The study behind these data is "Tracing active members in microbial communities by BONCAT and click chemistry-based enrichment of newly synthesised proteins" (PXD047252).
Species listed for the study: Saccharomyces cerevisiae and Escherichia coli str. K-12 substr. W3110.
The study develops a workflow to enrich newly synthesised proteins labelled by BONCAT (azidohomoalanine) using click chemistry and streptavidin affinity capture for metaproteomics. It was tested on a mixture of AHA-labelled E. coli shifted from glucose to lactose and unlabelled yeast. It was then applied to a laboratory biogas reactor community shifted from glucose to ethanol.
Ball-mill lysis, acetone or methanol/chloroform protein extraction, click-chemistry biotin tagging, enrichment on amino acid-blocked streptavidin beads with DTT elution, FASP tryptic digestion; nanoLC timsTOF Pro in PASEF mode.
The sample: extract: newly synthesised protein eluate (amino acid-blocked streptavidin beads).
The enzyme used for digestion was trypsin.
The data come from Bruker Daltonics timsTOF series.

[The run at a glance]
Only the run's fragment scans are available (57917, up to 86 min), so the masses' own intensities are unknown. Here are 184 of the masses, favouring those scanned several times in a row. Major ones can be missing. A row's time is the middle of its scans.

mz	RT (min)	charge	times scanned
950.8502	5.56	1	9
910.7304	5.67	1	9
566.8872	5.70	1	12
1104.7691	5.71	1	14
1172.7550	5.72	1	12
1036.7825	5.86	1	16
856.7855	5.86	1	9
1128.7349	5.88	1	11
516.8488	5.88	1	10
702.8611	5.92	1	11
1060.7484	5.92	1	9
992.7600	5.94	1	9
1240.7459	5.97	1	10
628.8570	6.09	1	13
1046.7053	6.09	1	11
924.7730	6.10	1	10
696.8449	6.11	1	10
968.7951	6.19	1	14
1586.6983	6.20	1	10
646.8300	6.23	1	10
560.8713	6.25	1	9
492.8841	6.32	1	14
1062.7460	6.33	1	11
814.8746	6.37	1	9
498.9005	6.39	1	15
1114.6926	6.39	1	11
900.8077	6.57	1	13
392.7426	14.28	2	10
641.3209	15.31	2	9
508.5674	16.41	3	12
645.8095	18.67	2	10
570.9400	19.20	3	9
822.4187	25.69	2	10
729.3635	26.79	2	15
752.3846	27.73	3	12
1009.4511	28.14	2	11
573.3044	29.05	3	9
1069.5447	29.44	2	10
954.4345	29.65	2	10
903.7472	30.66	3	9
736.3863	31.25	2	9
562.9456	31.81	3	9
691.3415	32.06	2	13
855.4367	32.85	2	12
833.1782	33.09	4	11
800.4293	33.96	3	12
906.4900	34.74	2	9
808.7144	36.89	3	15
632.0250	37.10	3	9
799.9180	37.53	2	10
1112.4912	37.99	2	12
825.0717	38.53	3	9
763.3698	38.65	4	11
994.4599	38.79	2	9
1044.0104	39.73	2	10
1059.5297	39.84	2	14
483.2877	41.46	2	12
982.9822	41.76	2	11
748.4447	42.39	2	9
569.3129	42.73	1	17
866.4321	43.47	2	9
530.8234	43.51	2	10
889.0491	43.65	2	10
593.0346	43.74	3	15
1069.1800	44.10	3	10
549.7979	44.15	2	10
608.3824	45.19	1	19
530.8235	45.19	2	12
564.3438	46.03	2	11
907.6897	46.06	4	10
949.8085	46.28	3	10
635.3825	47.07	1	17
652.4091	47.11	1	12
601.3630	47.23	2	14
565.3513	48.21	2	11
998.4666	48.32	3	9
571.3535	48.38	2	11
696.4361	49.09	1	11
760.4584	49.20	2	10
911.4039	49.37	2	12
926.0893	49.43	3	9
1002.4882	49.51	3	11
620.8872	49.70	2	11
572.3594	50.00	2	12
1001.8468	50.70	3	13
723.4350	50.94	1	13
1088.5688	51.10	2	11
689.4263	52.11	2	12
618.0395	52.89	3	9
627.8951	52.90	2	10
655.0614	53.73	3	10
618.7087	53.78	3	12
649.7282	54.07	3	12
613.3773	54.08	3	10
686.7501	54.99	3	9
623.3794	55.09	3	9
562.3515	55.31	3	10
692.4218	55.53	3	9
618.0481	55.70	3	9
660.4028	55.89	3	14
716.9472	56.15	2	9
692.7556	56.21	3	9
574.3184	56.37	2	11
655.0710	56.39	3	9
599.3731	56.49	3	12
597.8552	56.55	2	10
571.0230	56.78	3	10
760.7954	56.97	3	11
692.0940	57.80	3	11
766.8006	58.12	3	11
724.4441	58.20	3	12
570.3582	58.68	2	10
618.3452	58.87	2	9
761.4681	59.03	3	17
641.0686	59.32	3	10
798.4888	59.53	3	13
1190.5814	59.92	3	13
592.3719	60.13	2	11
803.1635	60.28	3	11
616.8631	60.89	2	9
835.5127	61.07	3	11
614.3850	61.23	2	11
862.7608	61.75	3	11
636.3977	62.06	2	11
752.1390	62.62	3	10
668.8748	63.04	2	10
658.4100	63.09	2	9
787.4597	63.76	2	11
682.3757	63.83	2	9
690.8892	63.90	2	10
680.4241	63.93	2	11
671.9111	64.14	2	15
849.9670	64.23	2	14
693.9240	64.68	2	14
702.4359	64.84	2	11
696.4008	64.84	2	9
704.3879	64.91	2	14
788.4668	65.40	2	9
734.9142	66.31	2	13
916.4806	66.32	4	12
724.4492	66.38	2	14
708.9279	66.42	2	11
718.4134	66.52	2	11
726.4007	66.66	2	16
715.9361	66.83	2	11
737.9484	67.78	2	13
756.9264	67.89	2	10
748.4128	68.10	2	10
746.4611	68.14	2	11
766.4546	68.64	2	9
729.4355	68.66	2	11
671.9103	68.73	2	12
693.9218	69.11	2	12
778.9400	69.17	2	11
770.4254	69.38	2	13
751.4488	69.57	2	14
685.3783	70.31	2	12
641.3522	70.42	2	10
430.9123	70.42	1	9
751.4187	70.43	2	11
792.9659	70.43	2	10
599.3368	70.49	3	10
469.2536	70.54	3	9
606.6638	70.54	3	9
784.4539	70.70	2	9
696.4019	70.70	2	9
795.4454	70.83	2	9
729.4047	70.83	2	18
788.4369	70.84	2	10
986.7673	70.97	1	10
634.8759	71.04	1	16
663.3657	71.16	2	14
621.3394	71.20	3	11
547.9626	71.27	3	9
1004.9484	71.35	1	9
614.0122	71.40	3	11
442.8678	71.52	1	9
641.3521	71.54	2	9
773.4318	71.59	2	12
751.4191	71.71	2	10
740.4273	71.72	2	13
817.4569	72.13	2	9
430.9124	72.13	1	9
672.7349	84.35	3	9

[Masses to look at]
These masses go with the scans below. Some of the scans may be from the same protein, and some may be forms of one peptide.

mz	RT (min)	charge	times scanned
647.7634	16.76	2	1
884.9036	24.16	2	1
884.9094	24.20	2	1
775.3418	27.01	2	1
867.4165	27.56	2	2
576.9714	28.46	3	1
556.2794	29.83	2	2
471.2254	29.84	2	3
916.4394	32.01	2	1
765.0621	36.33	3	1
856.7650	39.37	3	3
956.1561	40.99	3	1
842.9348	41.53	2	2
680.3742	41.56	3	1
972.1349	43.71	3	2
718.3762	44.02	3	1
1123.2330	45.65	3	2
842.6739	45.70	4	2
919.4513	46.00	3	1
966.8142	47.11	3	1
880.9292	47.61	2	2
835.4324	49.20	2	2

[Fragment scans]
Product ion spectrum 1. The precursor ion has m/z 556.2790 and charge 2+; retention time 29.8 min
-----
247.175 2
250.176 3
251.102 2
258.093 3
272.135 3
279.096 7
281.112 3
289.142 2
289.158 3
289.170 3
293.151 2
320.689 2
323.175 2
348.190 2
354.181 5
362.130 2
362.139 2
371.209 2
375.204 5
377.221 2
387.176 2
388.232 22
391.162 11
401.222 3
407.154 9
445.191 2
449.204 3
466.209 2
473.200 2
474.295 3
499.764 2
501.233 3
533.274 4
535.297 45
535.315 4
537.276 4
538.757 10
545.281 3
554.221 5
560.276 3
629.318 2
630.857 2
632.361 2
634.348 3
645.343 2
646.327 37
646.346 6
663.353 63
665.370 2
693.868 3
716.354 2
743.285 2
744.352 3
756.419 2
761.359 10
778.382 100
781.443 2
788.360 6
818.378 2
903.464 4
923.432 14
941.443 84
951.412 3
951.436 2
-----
Putative peptide: GIYDQFVNR - near certain, 99%
Peak identities: YD-CO internal (251.102), y(2)-NH3 (272.135), YD internal (279.096), y(2) (289.158), y(3)-NH3 (371.209), QFV internal (375.204), y(3) (388.232), DQF internal (391.162), YDQ internal (407.154), b(4) (449.204), y(4) (535.297), YDQF internal (554.221), y(5)-NH3 (646.327), y(5) (663.353), y(6)-NH3 (761.359), y(6) (778.382), y(7)-H2O (923.432), y(7) (941.443)

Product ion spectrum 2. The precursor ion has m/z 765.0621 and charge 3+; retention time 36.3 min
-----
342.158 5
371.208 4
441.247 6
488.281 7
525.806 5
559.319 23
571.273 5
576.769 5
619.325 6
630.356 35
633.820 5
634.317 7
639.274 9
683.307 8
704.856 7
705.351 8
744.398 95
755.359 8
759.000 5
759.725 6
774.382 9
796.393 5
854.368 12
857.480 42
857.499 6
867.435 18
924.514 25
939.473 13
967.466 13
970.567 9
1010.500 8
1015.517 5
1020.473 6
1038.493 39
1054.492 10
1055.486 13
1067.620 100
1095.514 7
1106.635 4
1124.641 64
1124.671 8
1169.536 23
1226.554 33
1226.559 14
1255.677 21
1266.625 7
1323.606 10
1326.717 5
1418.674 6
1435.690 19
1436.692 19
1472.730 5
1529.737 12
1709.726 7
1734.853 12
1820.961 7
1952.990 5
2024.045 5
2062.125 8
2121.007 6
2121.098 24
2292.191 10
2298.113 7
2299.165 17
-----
Putative peptide: GNPAERNDIAMGPLINAAALER - near certain, 99%
Peak identities: y(4) (488.281), y(5) (559.319), y(6) (630.356), PAERND internal (683.307), y(7) (744.398), b(8) (854.368), y(8) (857.480), b(9) (967.466), y(9) (970.567), a(10) (1010.500), b(10) (1038.493), y(10) (1067.620), y(11)-H2O (1106.635), y(11) (1124.641), b(11) (1169.536), b(12) (1226.559), y(12) (1255.677), b(13) (1323.606), y(13) (1326.717), b(14)-H2O (1418.674), b(14) (1436.692), b(17) (1734.853)

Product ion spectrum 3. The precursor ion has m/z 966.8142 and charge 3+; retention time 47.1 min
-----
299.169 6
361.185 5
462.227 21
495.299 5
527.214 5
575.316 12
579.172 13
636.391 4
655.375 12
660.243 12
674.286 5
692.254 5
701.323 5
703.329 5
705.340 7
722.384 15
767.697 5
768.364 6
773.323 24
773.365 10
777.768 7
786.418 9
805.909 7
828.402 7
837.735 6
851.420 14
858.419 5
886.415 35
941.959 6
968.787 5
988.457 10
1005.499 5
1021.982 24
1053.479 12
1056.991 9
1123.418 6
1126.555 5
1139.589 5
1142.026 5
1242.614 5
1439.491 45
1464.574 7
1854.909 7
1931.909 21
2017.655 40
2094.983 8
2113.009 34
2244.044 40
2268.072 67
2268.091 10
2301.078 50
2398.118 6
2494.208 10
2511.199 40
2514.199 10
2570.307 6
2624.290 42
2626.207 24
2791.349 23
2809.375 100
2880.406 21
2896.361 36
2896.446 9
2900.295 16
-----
Putative peptide: LGEAMQAVQFGNPAERNDIAMGPLINAA - toss-up, 55%; or something unlisted - toss-up, 45%
Peak identities: QAV internal (299.169), y(7) (655.375), b(7) (701.323), y(8) (786.418), y(22)-NH3++ (1126.555), b(22)-H2O++ (1142.026), b(20)-H2O (2094.983), b(20) (2113.009), b(21) (2244.044), b(22) (2301.078), b(23) (2398.118), b(24)-NH3 (2494.208), b(24) (2511.199), b(25) (2624.290), b(27)-H2O (2791.349), b(27) (2809.375)

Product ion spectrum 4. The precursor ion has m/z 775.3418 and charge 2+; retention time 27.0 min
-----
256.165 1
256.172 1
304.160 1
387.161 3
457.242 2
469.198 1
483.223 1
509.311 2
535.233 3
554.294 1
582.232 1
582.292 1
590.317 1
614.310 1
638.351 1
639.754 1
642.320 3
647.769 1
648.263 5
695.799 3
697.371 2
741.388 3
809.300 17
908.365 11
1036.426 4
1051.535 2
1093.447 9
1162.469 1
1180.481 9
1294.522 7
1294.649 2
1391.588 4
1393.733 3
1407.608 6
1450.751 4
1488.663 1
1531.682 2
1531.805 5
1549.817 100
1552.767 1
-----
Putative peptide: [+43.0058]-VINSGQVC[+57.0215]NC[+57.0215]AER - very likely, 85%; or something unlisted - long shot, 15%
Peak identities: b(2) (256.165), y(2) (304.160), NSGQ internal (387.161), b(4) (457.242), y(4) (535.233), y(10)-NH3++ (582.232), b(6) (642.320), y(11)++ (647.769), y(12)-NH3++ (695.799), b(7) (741.388), y(6) (809.300), y(7) (908.365), y(8) (1036.426), y(9) (1093.447), y(10)-H2O (1162.469), y(10) (1180.481), y(11) (1294.522), y(12) (1407.608)

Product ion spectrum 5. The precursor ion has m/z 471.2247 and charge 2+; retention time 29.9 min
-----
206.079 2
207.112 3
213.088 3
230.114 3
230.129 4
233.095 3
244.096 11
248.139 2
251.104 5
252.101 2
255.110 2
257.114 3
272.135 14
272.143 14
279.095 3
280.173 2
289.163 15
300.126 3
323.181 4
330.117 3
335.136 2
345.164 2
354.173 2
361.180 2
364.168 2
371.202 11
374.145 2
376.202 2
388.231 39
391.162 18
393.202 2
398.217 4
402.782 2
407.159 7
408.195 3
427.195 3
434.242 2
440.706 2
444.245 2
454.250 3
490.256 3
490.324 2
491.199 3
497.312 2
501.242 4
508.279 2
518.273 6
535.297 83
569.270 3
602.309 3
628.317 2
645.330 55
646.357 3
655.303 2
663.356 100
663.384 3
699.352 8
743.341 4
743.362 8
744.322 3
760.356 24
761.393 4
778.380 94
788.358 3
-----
Relative to scan 1, the neutral mass is about 170.11 Da lighter. The peaks in common include scan 1's y(2), y(3), y(4), y(5) and y(6). Shifted by that mass: that scan's b(4) to 279.095 (b(2) here).
Putative peptide: YDQFVNR - near certain, 99%
Peak identities: a(2) (251.104), y(2)-NH3 (272.135), b(2) (279.095), y(2) (289.163), y(3)-NH3 (371.202), y(3) (388.231), DQF internal (391.162), b(3) (407.159), y(4)-NH3 (518.273), y(4) (535.297), y(5) (663.356), y(6) (778.380)

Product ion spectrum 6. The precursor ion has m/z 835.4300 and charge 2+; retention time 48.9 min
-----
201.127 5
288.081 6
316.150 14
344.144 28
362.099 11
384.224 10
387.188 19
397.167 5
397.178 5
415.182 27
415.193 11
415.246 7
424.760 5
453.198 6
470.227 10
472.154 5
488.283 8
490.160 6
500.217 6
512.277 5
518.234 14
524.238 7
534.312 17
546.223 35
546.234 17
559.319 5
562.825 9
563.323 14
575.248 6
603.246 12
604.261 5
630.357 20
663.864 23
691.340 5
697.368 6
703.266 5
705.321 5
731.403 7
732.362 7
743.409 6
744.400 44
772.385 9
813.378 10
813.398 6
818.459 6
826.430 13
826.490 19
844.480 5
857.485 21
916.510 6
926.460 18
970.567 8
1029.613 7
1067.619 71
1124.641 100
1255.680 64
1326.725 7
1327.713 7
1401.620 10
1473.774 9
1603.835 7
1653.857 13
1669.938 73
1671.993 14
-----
Against scan 2, this peptide measures about 623.32 Da lighter. The peaks in common include that scan's y(6), y(7), y(8), y(9), y(10), y(11), y(12) and y(13). Moved by the same mass: scan 2's b(9) to 344.144 (b(3) here), b(10) to 415.182 (b(4) here), b(11) to 546.223 (b(5) here), b(12) to 603.246 (b(6) here), b(14) to 813.378 (b(8) here).
Putative peptide: N[+0.9840]DIAMGPLINAAALER - near certain, 98%
Peak identities: a(3) (316.150), b(3) (344.144), a(4) (387.188), b(4)-H2O (397.167), b(4) (415.182), y(4) (488.283), y(10)++ (534.312), b(5) (546.223), y(5) (559.319), y(11)++ (562.825), a(6) (575.248), b(6) (603.246), y(6) (630.357), y(13)++ (663.864), y(7) (744.400), b(8) (813.378), parent-H2O++ (826.430), y(8) (857.485), b(9) (926.460), y(9) (970.567), y(10) (1067.619), y(11) (1124.641), y(12) (1255.680), y(13) (1326.725)

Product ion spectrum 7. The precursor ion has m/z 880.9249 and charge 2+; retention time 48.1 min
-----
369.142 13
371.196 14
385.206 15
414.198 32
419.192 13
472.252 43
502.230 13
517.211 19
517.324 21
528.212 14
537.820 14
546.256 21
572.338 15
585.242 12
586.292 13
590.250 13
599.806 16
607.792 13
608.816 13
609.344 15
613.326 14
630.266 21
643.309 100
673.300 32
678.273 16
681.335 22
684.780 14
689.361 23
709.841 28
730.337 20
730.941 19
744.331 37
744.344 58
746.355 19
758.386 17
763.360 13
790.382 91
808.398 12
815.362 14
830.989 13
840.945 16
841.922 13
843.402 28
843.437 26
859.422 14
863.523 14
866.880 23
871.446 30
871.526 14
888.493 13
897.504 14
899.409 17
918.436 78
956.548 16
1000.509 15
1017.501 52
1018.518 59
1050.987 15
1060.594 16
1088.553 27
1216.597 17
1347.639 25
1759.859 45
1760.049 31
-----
Putative peptide: [+43.0058]-LGEAMQAVQFGNPAER - likely, 75%; or something unlisted - long shot, 25%
Peak identities: b(4) (414.198), y(4) (472.252), y(5) (586.292), y(11)-H2O++ (599.806), y(11)++ (608.816), y(6) (643.309), b(6) (673.300), y(13)++ (709.841), b(7) (744.331), y(7) (790.382), b(8) (843.402), y(8) (918.436), y(9) (1017.501), y(10) (1088.553), y(11) (1216.597), y(12) (1347.639)

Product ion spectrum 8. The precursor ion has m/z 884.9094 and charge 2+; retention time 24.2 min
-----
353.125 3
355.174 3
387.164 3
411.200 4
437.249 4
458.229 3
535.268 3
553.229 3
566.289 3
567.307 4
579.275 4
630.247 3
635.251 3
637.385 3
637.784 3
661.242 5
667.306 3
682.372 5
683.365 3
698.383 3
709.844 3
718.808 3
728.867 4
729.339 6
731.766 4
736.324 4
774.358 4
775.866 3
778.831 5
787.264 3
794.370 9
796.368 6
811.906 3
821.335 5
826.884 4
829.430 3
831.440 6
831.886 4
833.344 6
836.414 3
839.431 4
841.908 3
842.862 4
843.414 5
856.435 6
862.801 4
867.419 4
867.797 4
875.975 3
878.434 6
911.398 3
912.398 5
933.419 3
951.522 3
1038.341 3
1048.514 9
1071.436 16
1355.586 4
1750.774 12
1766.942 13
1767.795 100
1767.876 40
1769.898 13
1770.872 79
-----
Putative peptide: VINSGQVC[+57.0215]NC[+57.0215]AERVY - very likely, 85%; or something unlisted - long shot, 15%
Peak identities: y(3) (437.249), y(4) (566.289), b(7) (698.383), b(13)-NH3++ (736.324), y(13)++ (778.831), b(14)++ (794.370), y(7) (911.398), y(8) (1071.436), y(11) (1355.586)

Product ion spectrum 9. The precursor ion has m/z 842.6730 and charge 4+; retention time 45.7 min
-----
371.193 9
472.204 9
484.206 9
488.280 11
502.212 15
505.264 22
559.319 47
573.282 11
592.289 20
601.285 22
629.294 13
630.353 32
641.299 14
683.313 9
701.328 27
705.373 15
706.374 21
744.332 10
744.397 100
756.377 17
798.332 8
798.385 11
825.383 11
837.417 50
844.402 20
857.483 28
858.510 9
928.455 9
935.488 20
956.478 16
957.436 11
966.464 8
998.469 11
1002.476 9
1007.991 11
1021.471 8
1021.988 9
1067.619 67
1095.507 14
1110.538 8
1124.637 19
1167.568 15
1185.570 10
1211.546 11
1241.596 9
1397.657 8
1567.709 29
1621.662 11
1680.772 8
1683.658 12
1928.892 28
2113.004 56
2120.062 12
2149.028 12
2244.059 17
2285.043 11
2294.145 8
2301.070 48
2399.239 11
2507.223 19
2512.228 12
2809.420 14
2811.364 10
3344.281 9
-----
Relative to scan 2, the neutral mass is about 1074.50 Da heavier. Shared peaks include scan 2's y(4), y(5), y(6), y(7), y(8), y(10) and y(11). Moved by the same mass: scan 2's b(8) to 1928.892 (b(18) here), b(10) to 2113.004 (b(20) here), b(11) to 2244.059 (b(21) here), b(12) to 2301.070 (b(22) here).
Putative peptide: LGEAMQAVQFGNPAERNDIAMGPLINAAALER - very likely, 90%
Peak identities: b(4) (371.193), y(4) (488.280), y(5) (559.319), y(6) (630.353), b(7)-H2O (683.313), b(7) (701.328), y(7) (744.397), y(8) (857.483), b(9) (928.455), y(10) (1067.619), y(11) (1124.637), b(14)-NH3 (1397.657), b(18) (1928.892), b(20) (2113.004), b(21) (2244.059), b(22) (2301.070)

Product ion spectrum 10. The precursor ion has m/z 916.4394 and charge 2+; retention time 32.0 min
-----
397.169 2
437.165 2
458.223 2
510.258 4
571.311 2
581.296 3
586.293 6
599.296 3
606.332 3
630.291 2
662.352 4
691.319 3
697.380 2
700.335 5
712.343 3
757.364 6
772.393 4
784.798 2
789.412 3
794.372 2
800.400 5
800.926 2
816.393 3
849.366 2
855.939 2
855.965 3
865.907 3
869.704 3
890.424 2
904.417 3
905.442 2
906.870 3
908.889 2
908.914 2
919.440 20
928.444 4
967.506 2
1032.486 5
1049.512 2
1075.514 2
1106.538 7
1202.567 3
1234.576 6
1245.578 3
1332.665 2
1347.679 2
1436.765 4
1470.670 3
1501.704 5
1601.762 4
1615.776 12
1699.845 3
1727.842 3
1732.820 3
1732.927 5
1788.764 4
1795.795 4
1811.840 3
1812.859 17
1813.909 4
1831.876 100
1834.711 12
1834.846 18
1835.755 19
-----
Putative peptide: LGEAMQAVQFGNPAERN - very likely, 90%
Peak identities: y(5) (586.293), b(6) (630.291), y(6) (700.335), y(7) (757.364), b(8) (800.400), y(8) (904.417), b(9) (928.444), y(9) (1032.486), b(10) (1075.514), b(16) (1699.845), parent (1831.876)

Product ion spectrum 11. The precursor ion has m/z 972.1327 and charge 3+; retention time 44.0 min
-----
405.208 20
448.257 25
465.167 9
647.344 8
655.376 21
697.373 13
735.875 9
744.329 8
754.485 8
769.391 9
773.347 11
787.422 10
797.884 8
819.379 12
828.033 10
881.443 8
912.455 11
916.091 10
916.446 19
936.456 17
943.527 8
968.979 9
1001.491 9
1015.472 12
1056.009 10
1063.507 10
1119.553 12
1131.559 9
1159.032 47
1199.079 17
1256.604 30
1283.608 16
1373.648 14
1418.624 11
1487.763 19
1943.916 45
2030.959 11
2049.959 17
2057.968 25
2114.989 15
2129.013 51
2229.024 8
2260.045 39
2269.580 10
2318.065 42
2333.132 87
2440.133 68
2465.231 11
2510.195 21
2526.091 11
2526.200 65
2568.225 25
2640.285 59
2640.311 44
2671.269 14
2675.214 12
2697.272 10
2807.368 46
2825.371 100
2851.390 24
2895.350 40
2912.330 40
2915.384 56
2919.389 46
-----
Putative peptide: LGEAM[+15.9949]QAVQFGNPAERNDIAMGPLINAA - toss-up, 40%; or something unlisted - toss-up, 60%
Peak identities: y(7) (655.376), y(8)-NH3 (769.391), y(18)++ (912.455), b(20)-H2O++ (1056.009), b(22)++ (1159.032), b(19) (2057.968), b(20) (2129.013), b(21) (2260.045), b(24)-NH3 (2510.195), y(24)-H2O (2526.200), b(25) (2640.285), b(27)-H2O (2807.368), b(27) (2825.371)

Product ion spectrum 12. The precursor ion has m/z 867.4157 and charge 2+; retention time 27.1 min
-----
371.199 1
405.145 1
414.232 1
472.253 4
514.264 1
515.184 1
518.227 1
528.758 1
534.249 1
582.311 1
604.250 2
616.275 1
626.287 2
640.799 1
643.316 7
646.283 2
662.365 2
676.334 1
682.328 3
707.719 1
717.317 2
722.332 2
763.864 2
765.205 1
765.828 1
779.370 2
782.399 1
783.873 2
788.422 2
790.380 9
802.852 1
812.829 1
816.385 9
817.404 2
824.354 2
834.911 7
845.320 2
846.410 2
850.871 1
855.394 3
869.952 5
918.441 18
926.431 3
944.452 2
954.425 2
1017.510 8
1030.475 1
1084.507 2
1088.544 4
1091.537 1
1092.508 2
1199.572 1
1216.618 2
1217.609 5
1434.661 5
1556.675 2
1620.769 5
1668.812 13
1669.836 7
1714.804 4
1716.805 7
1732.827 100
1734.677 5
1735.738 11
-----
Putative peptide: LGEAM[+15.9949]QAVQFGNPAER - near certain, 99%
Peak identities: b(4) (371.199), GEAM[+15.9949] internal (405.145), y(4) (472.253), b(5) (518.227), y(6)-NH3 (626.287), y(6) (643.316), b(6) (646.283), y(12)++ (682.328), b(7) (717.317), y(7) (790.380), b(8) (816.385), y(8) (918.441), b(9)-H2O (926.431), b(9) (944.452), y(9) (1017.510), y(10) (1088.544), b(10) (1091.537), y(11)-NH3 (1199.572), y(11) (1216.618), y(13) (1434.661), y(15) (1620.769)

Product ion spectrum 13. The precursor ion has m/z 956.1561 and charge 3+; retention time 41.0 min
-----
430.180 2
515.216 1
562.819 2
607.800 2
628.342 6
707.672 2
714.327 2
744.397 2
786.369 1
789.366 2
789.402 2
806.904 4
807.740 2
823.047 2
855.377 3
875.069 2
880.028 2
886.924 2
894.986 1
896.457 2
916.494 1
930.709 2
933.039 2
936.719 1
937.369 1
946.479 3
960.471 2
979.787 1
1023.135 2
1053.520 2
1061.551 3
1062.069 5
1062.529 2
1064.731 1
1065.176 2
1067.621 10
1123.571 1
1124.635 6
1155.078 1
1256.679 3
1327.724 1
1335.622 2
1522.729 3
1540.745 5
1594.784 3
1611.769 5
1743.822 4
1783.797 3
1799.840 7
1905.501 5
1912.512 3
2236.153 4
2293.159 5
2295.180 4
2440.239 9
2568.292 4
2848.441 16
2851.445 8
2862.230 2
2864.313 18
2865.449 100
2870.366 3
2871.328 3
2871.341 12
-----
Against scan 9, the neutral mass is about 501.22 Da lighter. Recurring here: scan 9's y(7), y(10) and y(11). Moved by the same mass: scan 9's b(20) to 1611.769 (b(15) here), b(22) to 1799.840 (b(17) here).
Putative peptide: QAVQFGNPAERNDIAMGPLINAAALER - very likely, 90%
Peak identities: ERND internal (515.216), y(11)++ (562.819), y(12)++ (628.342), b(13)++ (714.327), y(7) (744.397), b(20)-NH3++ (1053.520), y(20)++ (1061.551), y(10) (1067.621), y(11) (1124.635), b(14)-H2O (1522.729), b(14) (1540.745), b(15) (1611.769), b(17) (1799.840), y(21) (2236.153), y(22) (2293.159), y(23) (2440.239), y(24) (2568.292)

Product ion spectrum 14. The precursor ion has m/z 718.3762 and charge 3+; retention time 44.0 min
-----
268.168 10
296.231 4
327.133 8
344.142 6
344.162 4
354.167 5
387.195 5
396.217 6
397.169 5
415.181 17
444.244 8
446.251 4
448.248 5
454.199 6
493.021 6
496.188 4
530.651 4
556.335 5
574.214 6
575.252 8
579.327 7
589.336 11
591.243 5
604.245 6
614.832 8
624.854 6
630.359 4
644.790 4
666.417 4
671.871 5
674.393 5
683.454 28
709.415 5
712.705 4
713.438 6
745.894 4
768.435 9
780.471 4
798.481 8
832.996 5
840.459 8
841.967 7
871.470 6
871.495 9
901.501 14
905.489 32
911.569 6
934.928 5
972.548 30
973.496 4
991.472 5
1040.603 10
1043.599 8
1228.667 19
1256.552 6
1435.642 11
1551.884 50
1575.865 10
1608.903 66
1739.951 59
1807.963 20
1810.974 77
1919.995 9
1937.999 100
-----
Putative peptide: NDIAMGPLINAAALERVEQK - very likely, 90%
Peak identities: b(4)-NH3 (397.169), y(11)++ (614.832), parent-NH3+++ (712.705), y(7) (901.501), y(8) (972.548), y(9) (1043.599), y(11) (1228.667), y(14) (1551.884), y(15) (1608.903), y(16) (1739.951), y(17) (1810.974)

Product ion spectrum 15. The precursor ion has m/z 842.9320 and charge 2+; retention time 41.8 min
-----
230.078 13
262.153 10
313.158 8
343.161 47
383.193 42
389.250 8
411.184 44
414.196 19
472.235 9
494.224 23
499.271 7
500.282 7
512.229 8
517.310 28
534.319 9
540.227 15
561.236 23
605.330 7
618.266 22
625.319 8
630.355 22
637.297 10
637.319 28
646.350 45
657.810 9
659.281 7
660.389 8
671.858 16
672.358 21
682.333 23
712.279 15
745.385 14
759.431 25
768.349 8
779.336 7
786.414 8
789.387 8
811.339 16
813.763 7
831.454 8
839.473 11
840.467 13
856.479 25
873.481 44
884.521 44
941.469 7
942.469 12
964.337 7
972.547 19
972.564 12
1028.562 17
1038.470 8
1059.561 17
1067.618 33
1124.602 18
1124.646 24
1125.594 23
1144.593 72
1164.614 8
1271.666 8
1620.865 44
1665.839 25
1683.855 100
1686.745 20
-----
Against scan 6, the neutral mass is about 15.00 Da heavier. Shared peaks include scan 6's y(6), y(10), y(10)++ and y(11). Shifted by that mass: that scan's b(5) to 561.236, b(9) to 941.469.
Putative peptide: NDIAM[+15.9949]GPLINAAALER - very likely, 90%
Peak identities: b(2) (230.078), b(3) (343.161), b(4) (414.196), y(10)++ (534.319), b(5) (561.236), b(6) (618.266), y(6) (630.355), y(13)++ (671.858), y(13)++ iso1 (672.358), y(8)-H2O (839.473), y(8)-NH3 (840.467), b(9) (941.469), y(10) (1067.618), y(11) (1124.646), y(12) (1271.666)

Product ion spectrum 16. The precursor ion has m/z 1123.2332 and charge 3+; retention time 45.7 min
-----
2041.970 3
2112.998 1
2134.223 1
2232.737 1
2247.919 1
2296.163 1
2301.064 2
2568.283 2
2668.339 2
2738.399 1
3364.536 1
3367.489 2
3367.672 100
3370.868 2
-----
Compared with scan 13, this peptide measures about 501.23 Da heavier. Recurring here: that scan's y(24). Moved by the same mass: scan 13's b(14) to 2041.970 (b(19) here), b(15) to 2112.998 (b(20) here), b(17) to 2301.064 (b(22) here).
Putative peptide: LGEAMQAVQFGNPAERNDIAMGPLINAAALER - toss-up, 60%; or something unlisted - toss-up, 40%
Peak identities: b(19) (2041.970), b(20) (2112.998), b(22) (2301.064), y(24) (2568.283), y(26) (2738.399), parent (3367.672)

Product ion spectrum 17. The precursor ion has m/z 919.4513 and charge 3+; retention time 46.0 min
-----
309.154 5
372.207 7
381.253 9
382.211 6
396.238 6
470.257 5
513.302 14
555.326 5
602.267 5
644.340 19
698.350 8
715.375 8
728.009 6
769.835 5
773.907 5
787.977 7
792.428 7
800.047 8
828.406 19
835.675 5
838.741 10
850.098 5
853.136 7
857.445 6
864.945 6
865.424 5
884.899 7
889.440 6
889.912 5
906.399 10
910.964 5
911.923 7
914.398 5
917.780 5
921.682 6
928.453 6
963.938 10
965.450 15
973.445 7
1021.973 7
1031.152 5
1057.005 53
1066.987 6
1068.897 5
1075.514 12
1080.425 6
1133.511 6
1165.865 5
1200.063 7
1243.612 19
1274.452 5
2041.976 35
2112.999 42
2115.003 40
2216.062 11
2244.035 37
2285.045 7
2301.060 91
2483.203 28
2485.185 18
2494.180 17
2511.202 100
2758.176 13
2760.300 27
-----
Compared with scan 9, this peptide measures about 611.33 Da lighter. Shared peaks include that scan's b(9), b(20), b(21) and b(22). Moved by the same mass: scan 9's y(11) to 513.302 (y(5) here).
Putative peptide: LGEAMQAVQFGNPAERNDIAMGPLIN - very likely, 90%
Peak identities: y(5) (513.302), y(6) (644.340), y(7)-NH3 (698.350), y(7) (715.375), b(9) (928.453), b(20)++ (1057.005), b(10) (1075.514), b(19) (2041.976), b(20) (2112.999), b(21) (2244.035), b(22) (2301.060), a(24) (2483.203), b(24)-NH3 (2494.180), b(24) (2511.202)

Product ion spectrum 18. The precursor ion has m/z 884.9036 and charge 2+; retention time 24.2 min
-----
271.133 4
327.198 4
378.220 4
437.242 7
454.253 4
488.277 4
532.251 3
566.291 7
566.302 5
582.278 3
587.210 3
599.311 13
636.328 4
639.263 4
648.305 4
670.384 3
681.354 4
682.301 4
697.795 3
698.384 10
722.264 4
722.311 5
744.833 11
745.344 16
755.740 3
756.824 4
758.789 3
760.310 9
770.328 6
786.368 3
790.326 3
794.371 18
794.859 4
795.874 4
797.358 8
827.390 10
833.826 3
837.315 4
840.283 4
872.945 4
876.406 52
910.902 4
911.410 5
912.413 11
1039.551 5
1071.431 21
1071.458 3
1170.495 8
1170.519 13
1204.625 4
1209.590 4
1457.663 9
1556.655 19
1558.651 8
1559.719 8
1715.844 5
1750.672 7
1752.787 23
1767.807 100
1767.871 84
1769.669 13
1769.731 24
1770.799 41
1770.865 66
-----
The same precursor as scan 8 and at about the same time. Shared peaks include scan 8's b(7), b(14)++, y(4), y(7) and y(8).
Putative peptide: VINSGQVC[+57.0215]NC[+57.0215]AERVY - near certain, 99%
Peak identities: b(3) (327.198), y(4) (566.291), b(6)-NH3 (582.278), b(6) (599.311), a(7) (670.384), b(7)-NH3 (681.354), b(7) (698.384), b(13)++ (744.833), y(13)-NH3++ (770.328), b(14)++ (794.371), y(6) (797.358), parent-NH3++ (876.406), y(7) (911.410), y(8) (1071.431), y(9) (1170.495), y(13) (1556.655)

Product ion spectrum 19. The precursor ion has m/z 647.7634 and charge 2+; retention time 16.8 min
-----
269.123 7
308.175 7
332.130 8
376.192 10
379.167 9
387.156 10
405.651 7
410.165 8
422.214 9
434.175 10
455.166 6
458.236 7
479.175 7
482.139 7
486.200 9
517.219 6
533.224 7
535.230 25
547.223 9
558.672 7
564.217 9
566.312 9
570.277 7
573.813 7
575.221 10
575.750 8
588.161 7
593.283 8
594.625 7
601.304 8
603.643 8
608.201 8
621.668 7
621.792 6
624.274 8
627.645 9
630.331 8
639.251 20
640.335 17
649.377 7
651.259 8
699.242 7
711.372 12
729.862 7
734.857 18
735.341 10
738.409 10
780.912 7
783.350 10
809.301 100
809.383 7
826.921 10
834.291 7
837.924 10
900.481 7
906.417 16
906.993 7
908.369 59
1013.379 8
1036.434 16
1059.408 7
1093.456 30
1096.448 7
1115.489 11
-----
Compared with scan 4, this peptide measures about 255.16 Da lighter. Shared peaks include scan 4's y(4), y(6), y(7), y(8) and y(9). Shifted by that mass: that scan's b(6) to 387.156 (b(4) here).
Putative peptide: NSGQVC[+57.0215]NC[+57.0215]AER - near certain, 99%
Peak identities: b(4) (387.156), y(4)-H2O (517.219), y(4) (535.230), y(9)++ (547.223), parent-NH3++ (639.251), y(6) (809.301), y(7) (908.369), y(8) (1036.434), y(9) (1093.456)

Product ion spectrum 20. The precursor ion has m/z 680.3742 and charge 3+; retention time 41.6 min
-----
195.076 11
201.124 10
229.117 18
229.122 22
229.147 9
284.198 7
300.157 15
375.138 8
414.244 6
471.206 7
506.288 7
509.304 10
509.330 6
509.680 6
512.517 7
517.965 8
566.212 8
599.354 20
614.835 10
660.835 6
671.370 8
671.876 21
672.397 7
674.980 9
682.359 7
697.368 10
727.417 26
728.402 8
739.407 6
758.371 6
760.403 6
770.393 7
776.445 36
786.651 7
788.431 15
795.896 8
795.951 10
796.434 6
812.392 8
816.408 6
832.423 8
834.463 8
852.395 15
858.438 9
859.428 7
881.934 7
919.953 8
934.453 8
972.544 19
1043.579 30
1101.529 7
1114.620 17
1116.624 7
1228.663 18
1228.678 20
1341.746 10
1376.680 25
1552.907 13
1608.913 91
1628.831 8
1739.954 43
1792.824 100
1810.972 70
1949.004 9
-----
Against scan 14, this peptide measures about 114.01 Da lighter. Shared peaks include that scan's y(8), y(9), y(11), y(11)++, y(15), y(16) and y(17).
Putative peptide: DIAMGPLINAAALERVEQK - very likely, 90%
Peak identities: a(2) (201.124), b(2) (229.117), b(3) (300.157), PLINA internal (509.304), y(11)++ (614.835), y(12)++ (671.370), b(15)-NH3++ (760.403), y(14)++ (776.445), y(6) (788.431), y(15)-H2O++ (795.951), y(15)-NH3++ (796.434), y(8) (972.544), y(9) (1043.579), y(10) (1114.620), y(11) (1228.663), y(12) (1341.746), y(15) (1608.913), y(16) (1739.954), y(17) (1810.972)

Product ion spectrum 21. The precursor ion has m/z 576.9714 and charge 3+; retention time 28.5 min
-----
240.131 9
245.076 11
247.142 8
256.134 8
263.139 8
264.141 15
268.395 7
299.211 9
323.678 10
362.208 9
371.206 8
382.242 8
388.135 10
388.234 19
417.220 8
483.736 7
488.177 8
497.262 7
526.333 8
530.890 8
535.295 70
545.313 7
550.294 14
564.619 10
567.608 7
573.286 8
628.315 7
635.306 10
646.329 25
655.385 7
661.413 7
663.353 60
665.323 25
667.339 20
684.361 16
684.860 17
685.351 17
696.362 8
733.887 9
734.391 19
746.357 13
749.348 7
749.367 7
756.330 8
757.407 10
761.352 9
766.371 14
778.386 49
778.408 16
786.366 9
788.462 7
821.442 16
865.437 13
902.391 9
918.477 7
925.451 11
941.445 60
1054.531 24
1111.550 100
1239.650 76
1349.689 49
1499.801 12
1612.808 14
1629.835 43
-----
Against scan 1, the neutral mass is about 617.35 Da heavier. The peaks in common include that scan's y(3), y(4), y(5), y(6) and y(7).
Putative peptide: VYVQKGIYDQFVNR - near certain, 99%
Peak identities: FV internal (247.142), b(2) (263.139), b(3) (362.208), y(3)-NH3 (371.206), y(3) (388.234), y(4) (535.295), y(5)-NH3 (646.329), y(5) (663.353), y(11)++ (684.361), y(11)++ iso1 (684.860), y(12)++ (733.887), y(6)-NH3 (761.352), y(6) (778.386), b(7) (788.462), y(7) (941.445), y(8) (1054.531), y(9) (1111.550), y(10) (1239.650), y(11)-H2O (1349.689), y(13)-NH3 (1612.808), y(13) (1629.835)

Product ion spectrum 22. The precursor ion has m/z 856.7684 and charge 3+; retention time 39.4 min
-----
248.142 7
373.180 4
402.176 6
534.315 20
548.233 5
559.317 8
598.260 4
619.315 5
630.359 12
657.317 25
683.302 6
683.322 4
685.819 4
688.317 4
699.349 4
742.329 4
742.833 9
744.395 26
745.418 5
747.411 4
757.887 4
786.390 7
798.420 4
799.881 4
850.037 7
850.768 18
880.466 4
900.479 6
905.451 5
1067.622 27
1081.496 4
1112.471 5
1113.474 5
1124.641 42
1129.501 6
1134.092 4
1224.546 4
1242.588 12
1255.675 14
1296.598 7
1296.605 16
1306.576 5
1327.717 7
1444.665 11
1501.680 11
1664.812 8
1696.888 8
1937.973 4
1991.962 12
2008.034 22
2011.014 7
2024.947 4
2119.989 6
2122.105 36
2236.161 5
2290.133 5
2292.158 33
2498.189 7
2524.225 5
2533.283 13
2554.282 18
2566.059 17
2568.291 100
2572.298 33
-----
Relative to scan 2, the neutral mass is about 275.12 Da heavier. Recurring here: that scan's y(5), y(6), y(7), y(10), y(11) and y(12). Shifted by that mass: that scan's b(8) to 1129.501 (b(10) here), b(9) to 1242.588 (b(11) here), b(11) to 1444.665 (b(13) here), b(12) to 1501.680 (b(14) here).
Putative peptide: QFGNPAERNDIAMGPLINAAALER - very likely, 90%
Peak identities: a(2) (248.142), y(10)++ (534.315), y(5) (559.317), b(6)-NH3 (598.260), y(6) (630.359), b(12)++ (657.317), b(14)-NH3++ (742.833), y(7) (744.395), b(15)++ (799.881), parent-H2O+++ (850.768), y(10) (1067.622), b(10)-NH3 (1112.471), b(10)-NH3 iso1 (1113.474), y(11) (1124.641), b(10) (1129.501), b(11) (1242.588), y(12) (1255.675), b(12)-NH3 (1296.598), b(13) (1444.665), b(14) (1501.680), b(19)-H2O (1991.962), y(19)-NH3 (2008.034), y(20) (2122.105), y(21) (2236.161), parent (2568.291)

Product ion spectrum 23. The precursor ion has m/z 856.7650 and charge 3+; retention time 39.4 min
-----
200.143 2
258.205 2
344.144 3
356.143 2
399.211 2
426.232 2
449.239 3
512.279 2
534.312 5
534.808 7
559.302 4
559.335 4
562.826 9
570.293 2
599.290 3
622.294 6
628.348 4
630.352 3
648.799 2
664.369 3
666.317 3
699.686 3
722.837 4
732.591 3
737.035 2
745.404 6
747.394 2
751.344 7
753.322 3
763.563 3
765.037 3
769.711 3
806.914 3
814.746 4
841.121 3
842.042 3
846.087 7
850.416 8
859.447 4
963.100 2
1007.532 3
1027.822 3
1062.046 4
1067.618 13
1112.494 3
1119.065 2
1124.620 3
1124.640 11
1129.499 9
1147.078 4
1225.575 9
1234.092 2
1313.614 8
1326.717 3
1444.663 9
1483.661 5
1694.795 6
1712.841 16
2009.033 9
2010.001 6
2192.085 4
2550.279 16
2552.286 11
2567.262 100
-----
The same precursor as scan 22 and at about the same time. Recurring here: that scan's b(10), b(13), y(6), y(10), y(10)++ and y(11).
Putative peptide: QFGNPAERNDIAMGPLINAAALER - very likely, 90%
Peak identities: y(10)++ (534.312), y(11)++ (562.826), y(12)++ (628.348), y(6) (630.352), b(12)-NH3++ (648.799), b(13)++ (722.837), b(14)++ (751.344), y(10) (1067.618), b(10)-NH3 (1112.494), y(11) (1124.640), b(10) (1129.499), y(22)++ (1147.078), b(11)-NH3 (1225.575), b(12) (1313.614), y(13) (1326.717), b(13) (1444.663), b(14)-H2O (1483.661), b(16)-NH3 (1694.795), b(19) (2010.001)

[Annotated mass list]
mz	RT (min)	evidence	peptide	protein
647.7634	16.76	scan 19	NSGQVC[+57.0215]NC[+57.0215]AER	aldA
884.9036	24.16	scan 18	VINSGQVC[+57.0215]NC[+57.0215]AERVY	aldA
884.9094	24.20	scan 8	VINSGQVC[+57.0215]NC[+57.0215]AERVY	aldA
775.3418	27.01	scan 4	[+43.0058]-VINSGQVC[+57.0215]NC[+57.0215]AER	aldA
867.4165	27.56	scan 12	LGEAM[+15.9949]QAVQFGNPAER	aldA
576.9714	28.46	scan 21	VYVQKGIYDQFVNR	aldA
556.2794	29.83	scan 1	GIYDQFVNR	aldA
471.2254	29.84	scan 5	YDQFVNR	aldA
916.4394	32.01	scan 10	LGEAMQAVQFGNPAERN	aldA
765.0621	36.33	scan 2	GNPAERNDIAMGPLINAAALER	aldA
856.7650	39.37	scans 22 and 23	QFGNPAERNDIAMGPLINAAALER	aldA
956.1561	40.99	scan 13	QAVQFGNPAERNDIAMGPLINAAALER	aldA
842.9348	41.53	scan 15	NDIAM[+15.9949]GPLINAAALER	aldA
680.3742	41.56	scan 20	DIAMGPLINAAALERVEQK	aldA
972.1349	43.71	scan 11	LGEAM[+15.9949]QAVQFGNPAERNDIAMGPLINAA (only a guess)	aldA, if the peptide is right
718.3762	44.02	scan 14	NDIAMGPLINAAALERVEQK	aldA
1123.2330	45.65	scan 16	LGEAMQAVQFGNPAERNDIAMGPLINAAALER (uncertain)	aldA, if the peptide is right
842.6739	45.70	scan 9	LGEAMQAVQFGNPAERNDIAMGPLINAAALER	aldA
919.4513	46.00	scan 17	LGEAMQAVQFGNPAERNDIAMGPLIN	aldA
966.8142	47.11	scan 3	LGEAMQAVQFGNPAERNDIAMGPLINAA (uncertain)	aldA, if the peptide is right
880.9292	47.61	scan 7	[+43.0058]-LGEAMQAVQFGNPAER (uncertain)	aldA, if the peptide is right
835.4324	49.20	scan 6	N[+0.9840]DIAMGPLINAAALER	aldA

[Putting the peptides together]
- Scans 1, 2, 4, 5, 6, 8, 9, 10, 12, 13, 14, 15, 17, 18, 19, 20, 21, 22 and 23: 16 peptides of Lactaldehyde dehydrogenase (aldA, P25553). These scans cover residues 278-340 of its 479 residues. Scans 3, 7, 11 and 16 may belong here too.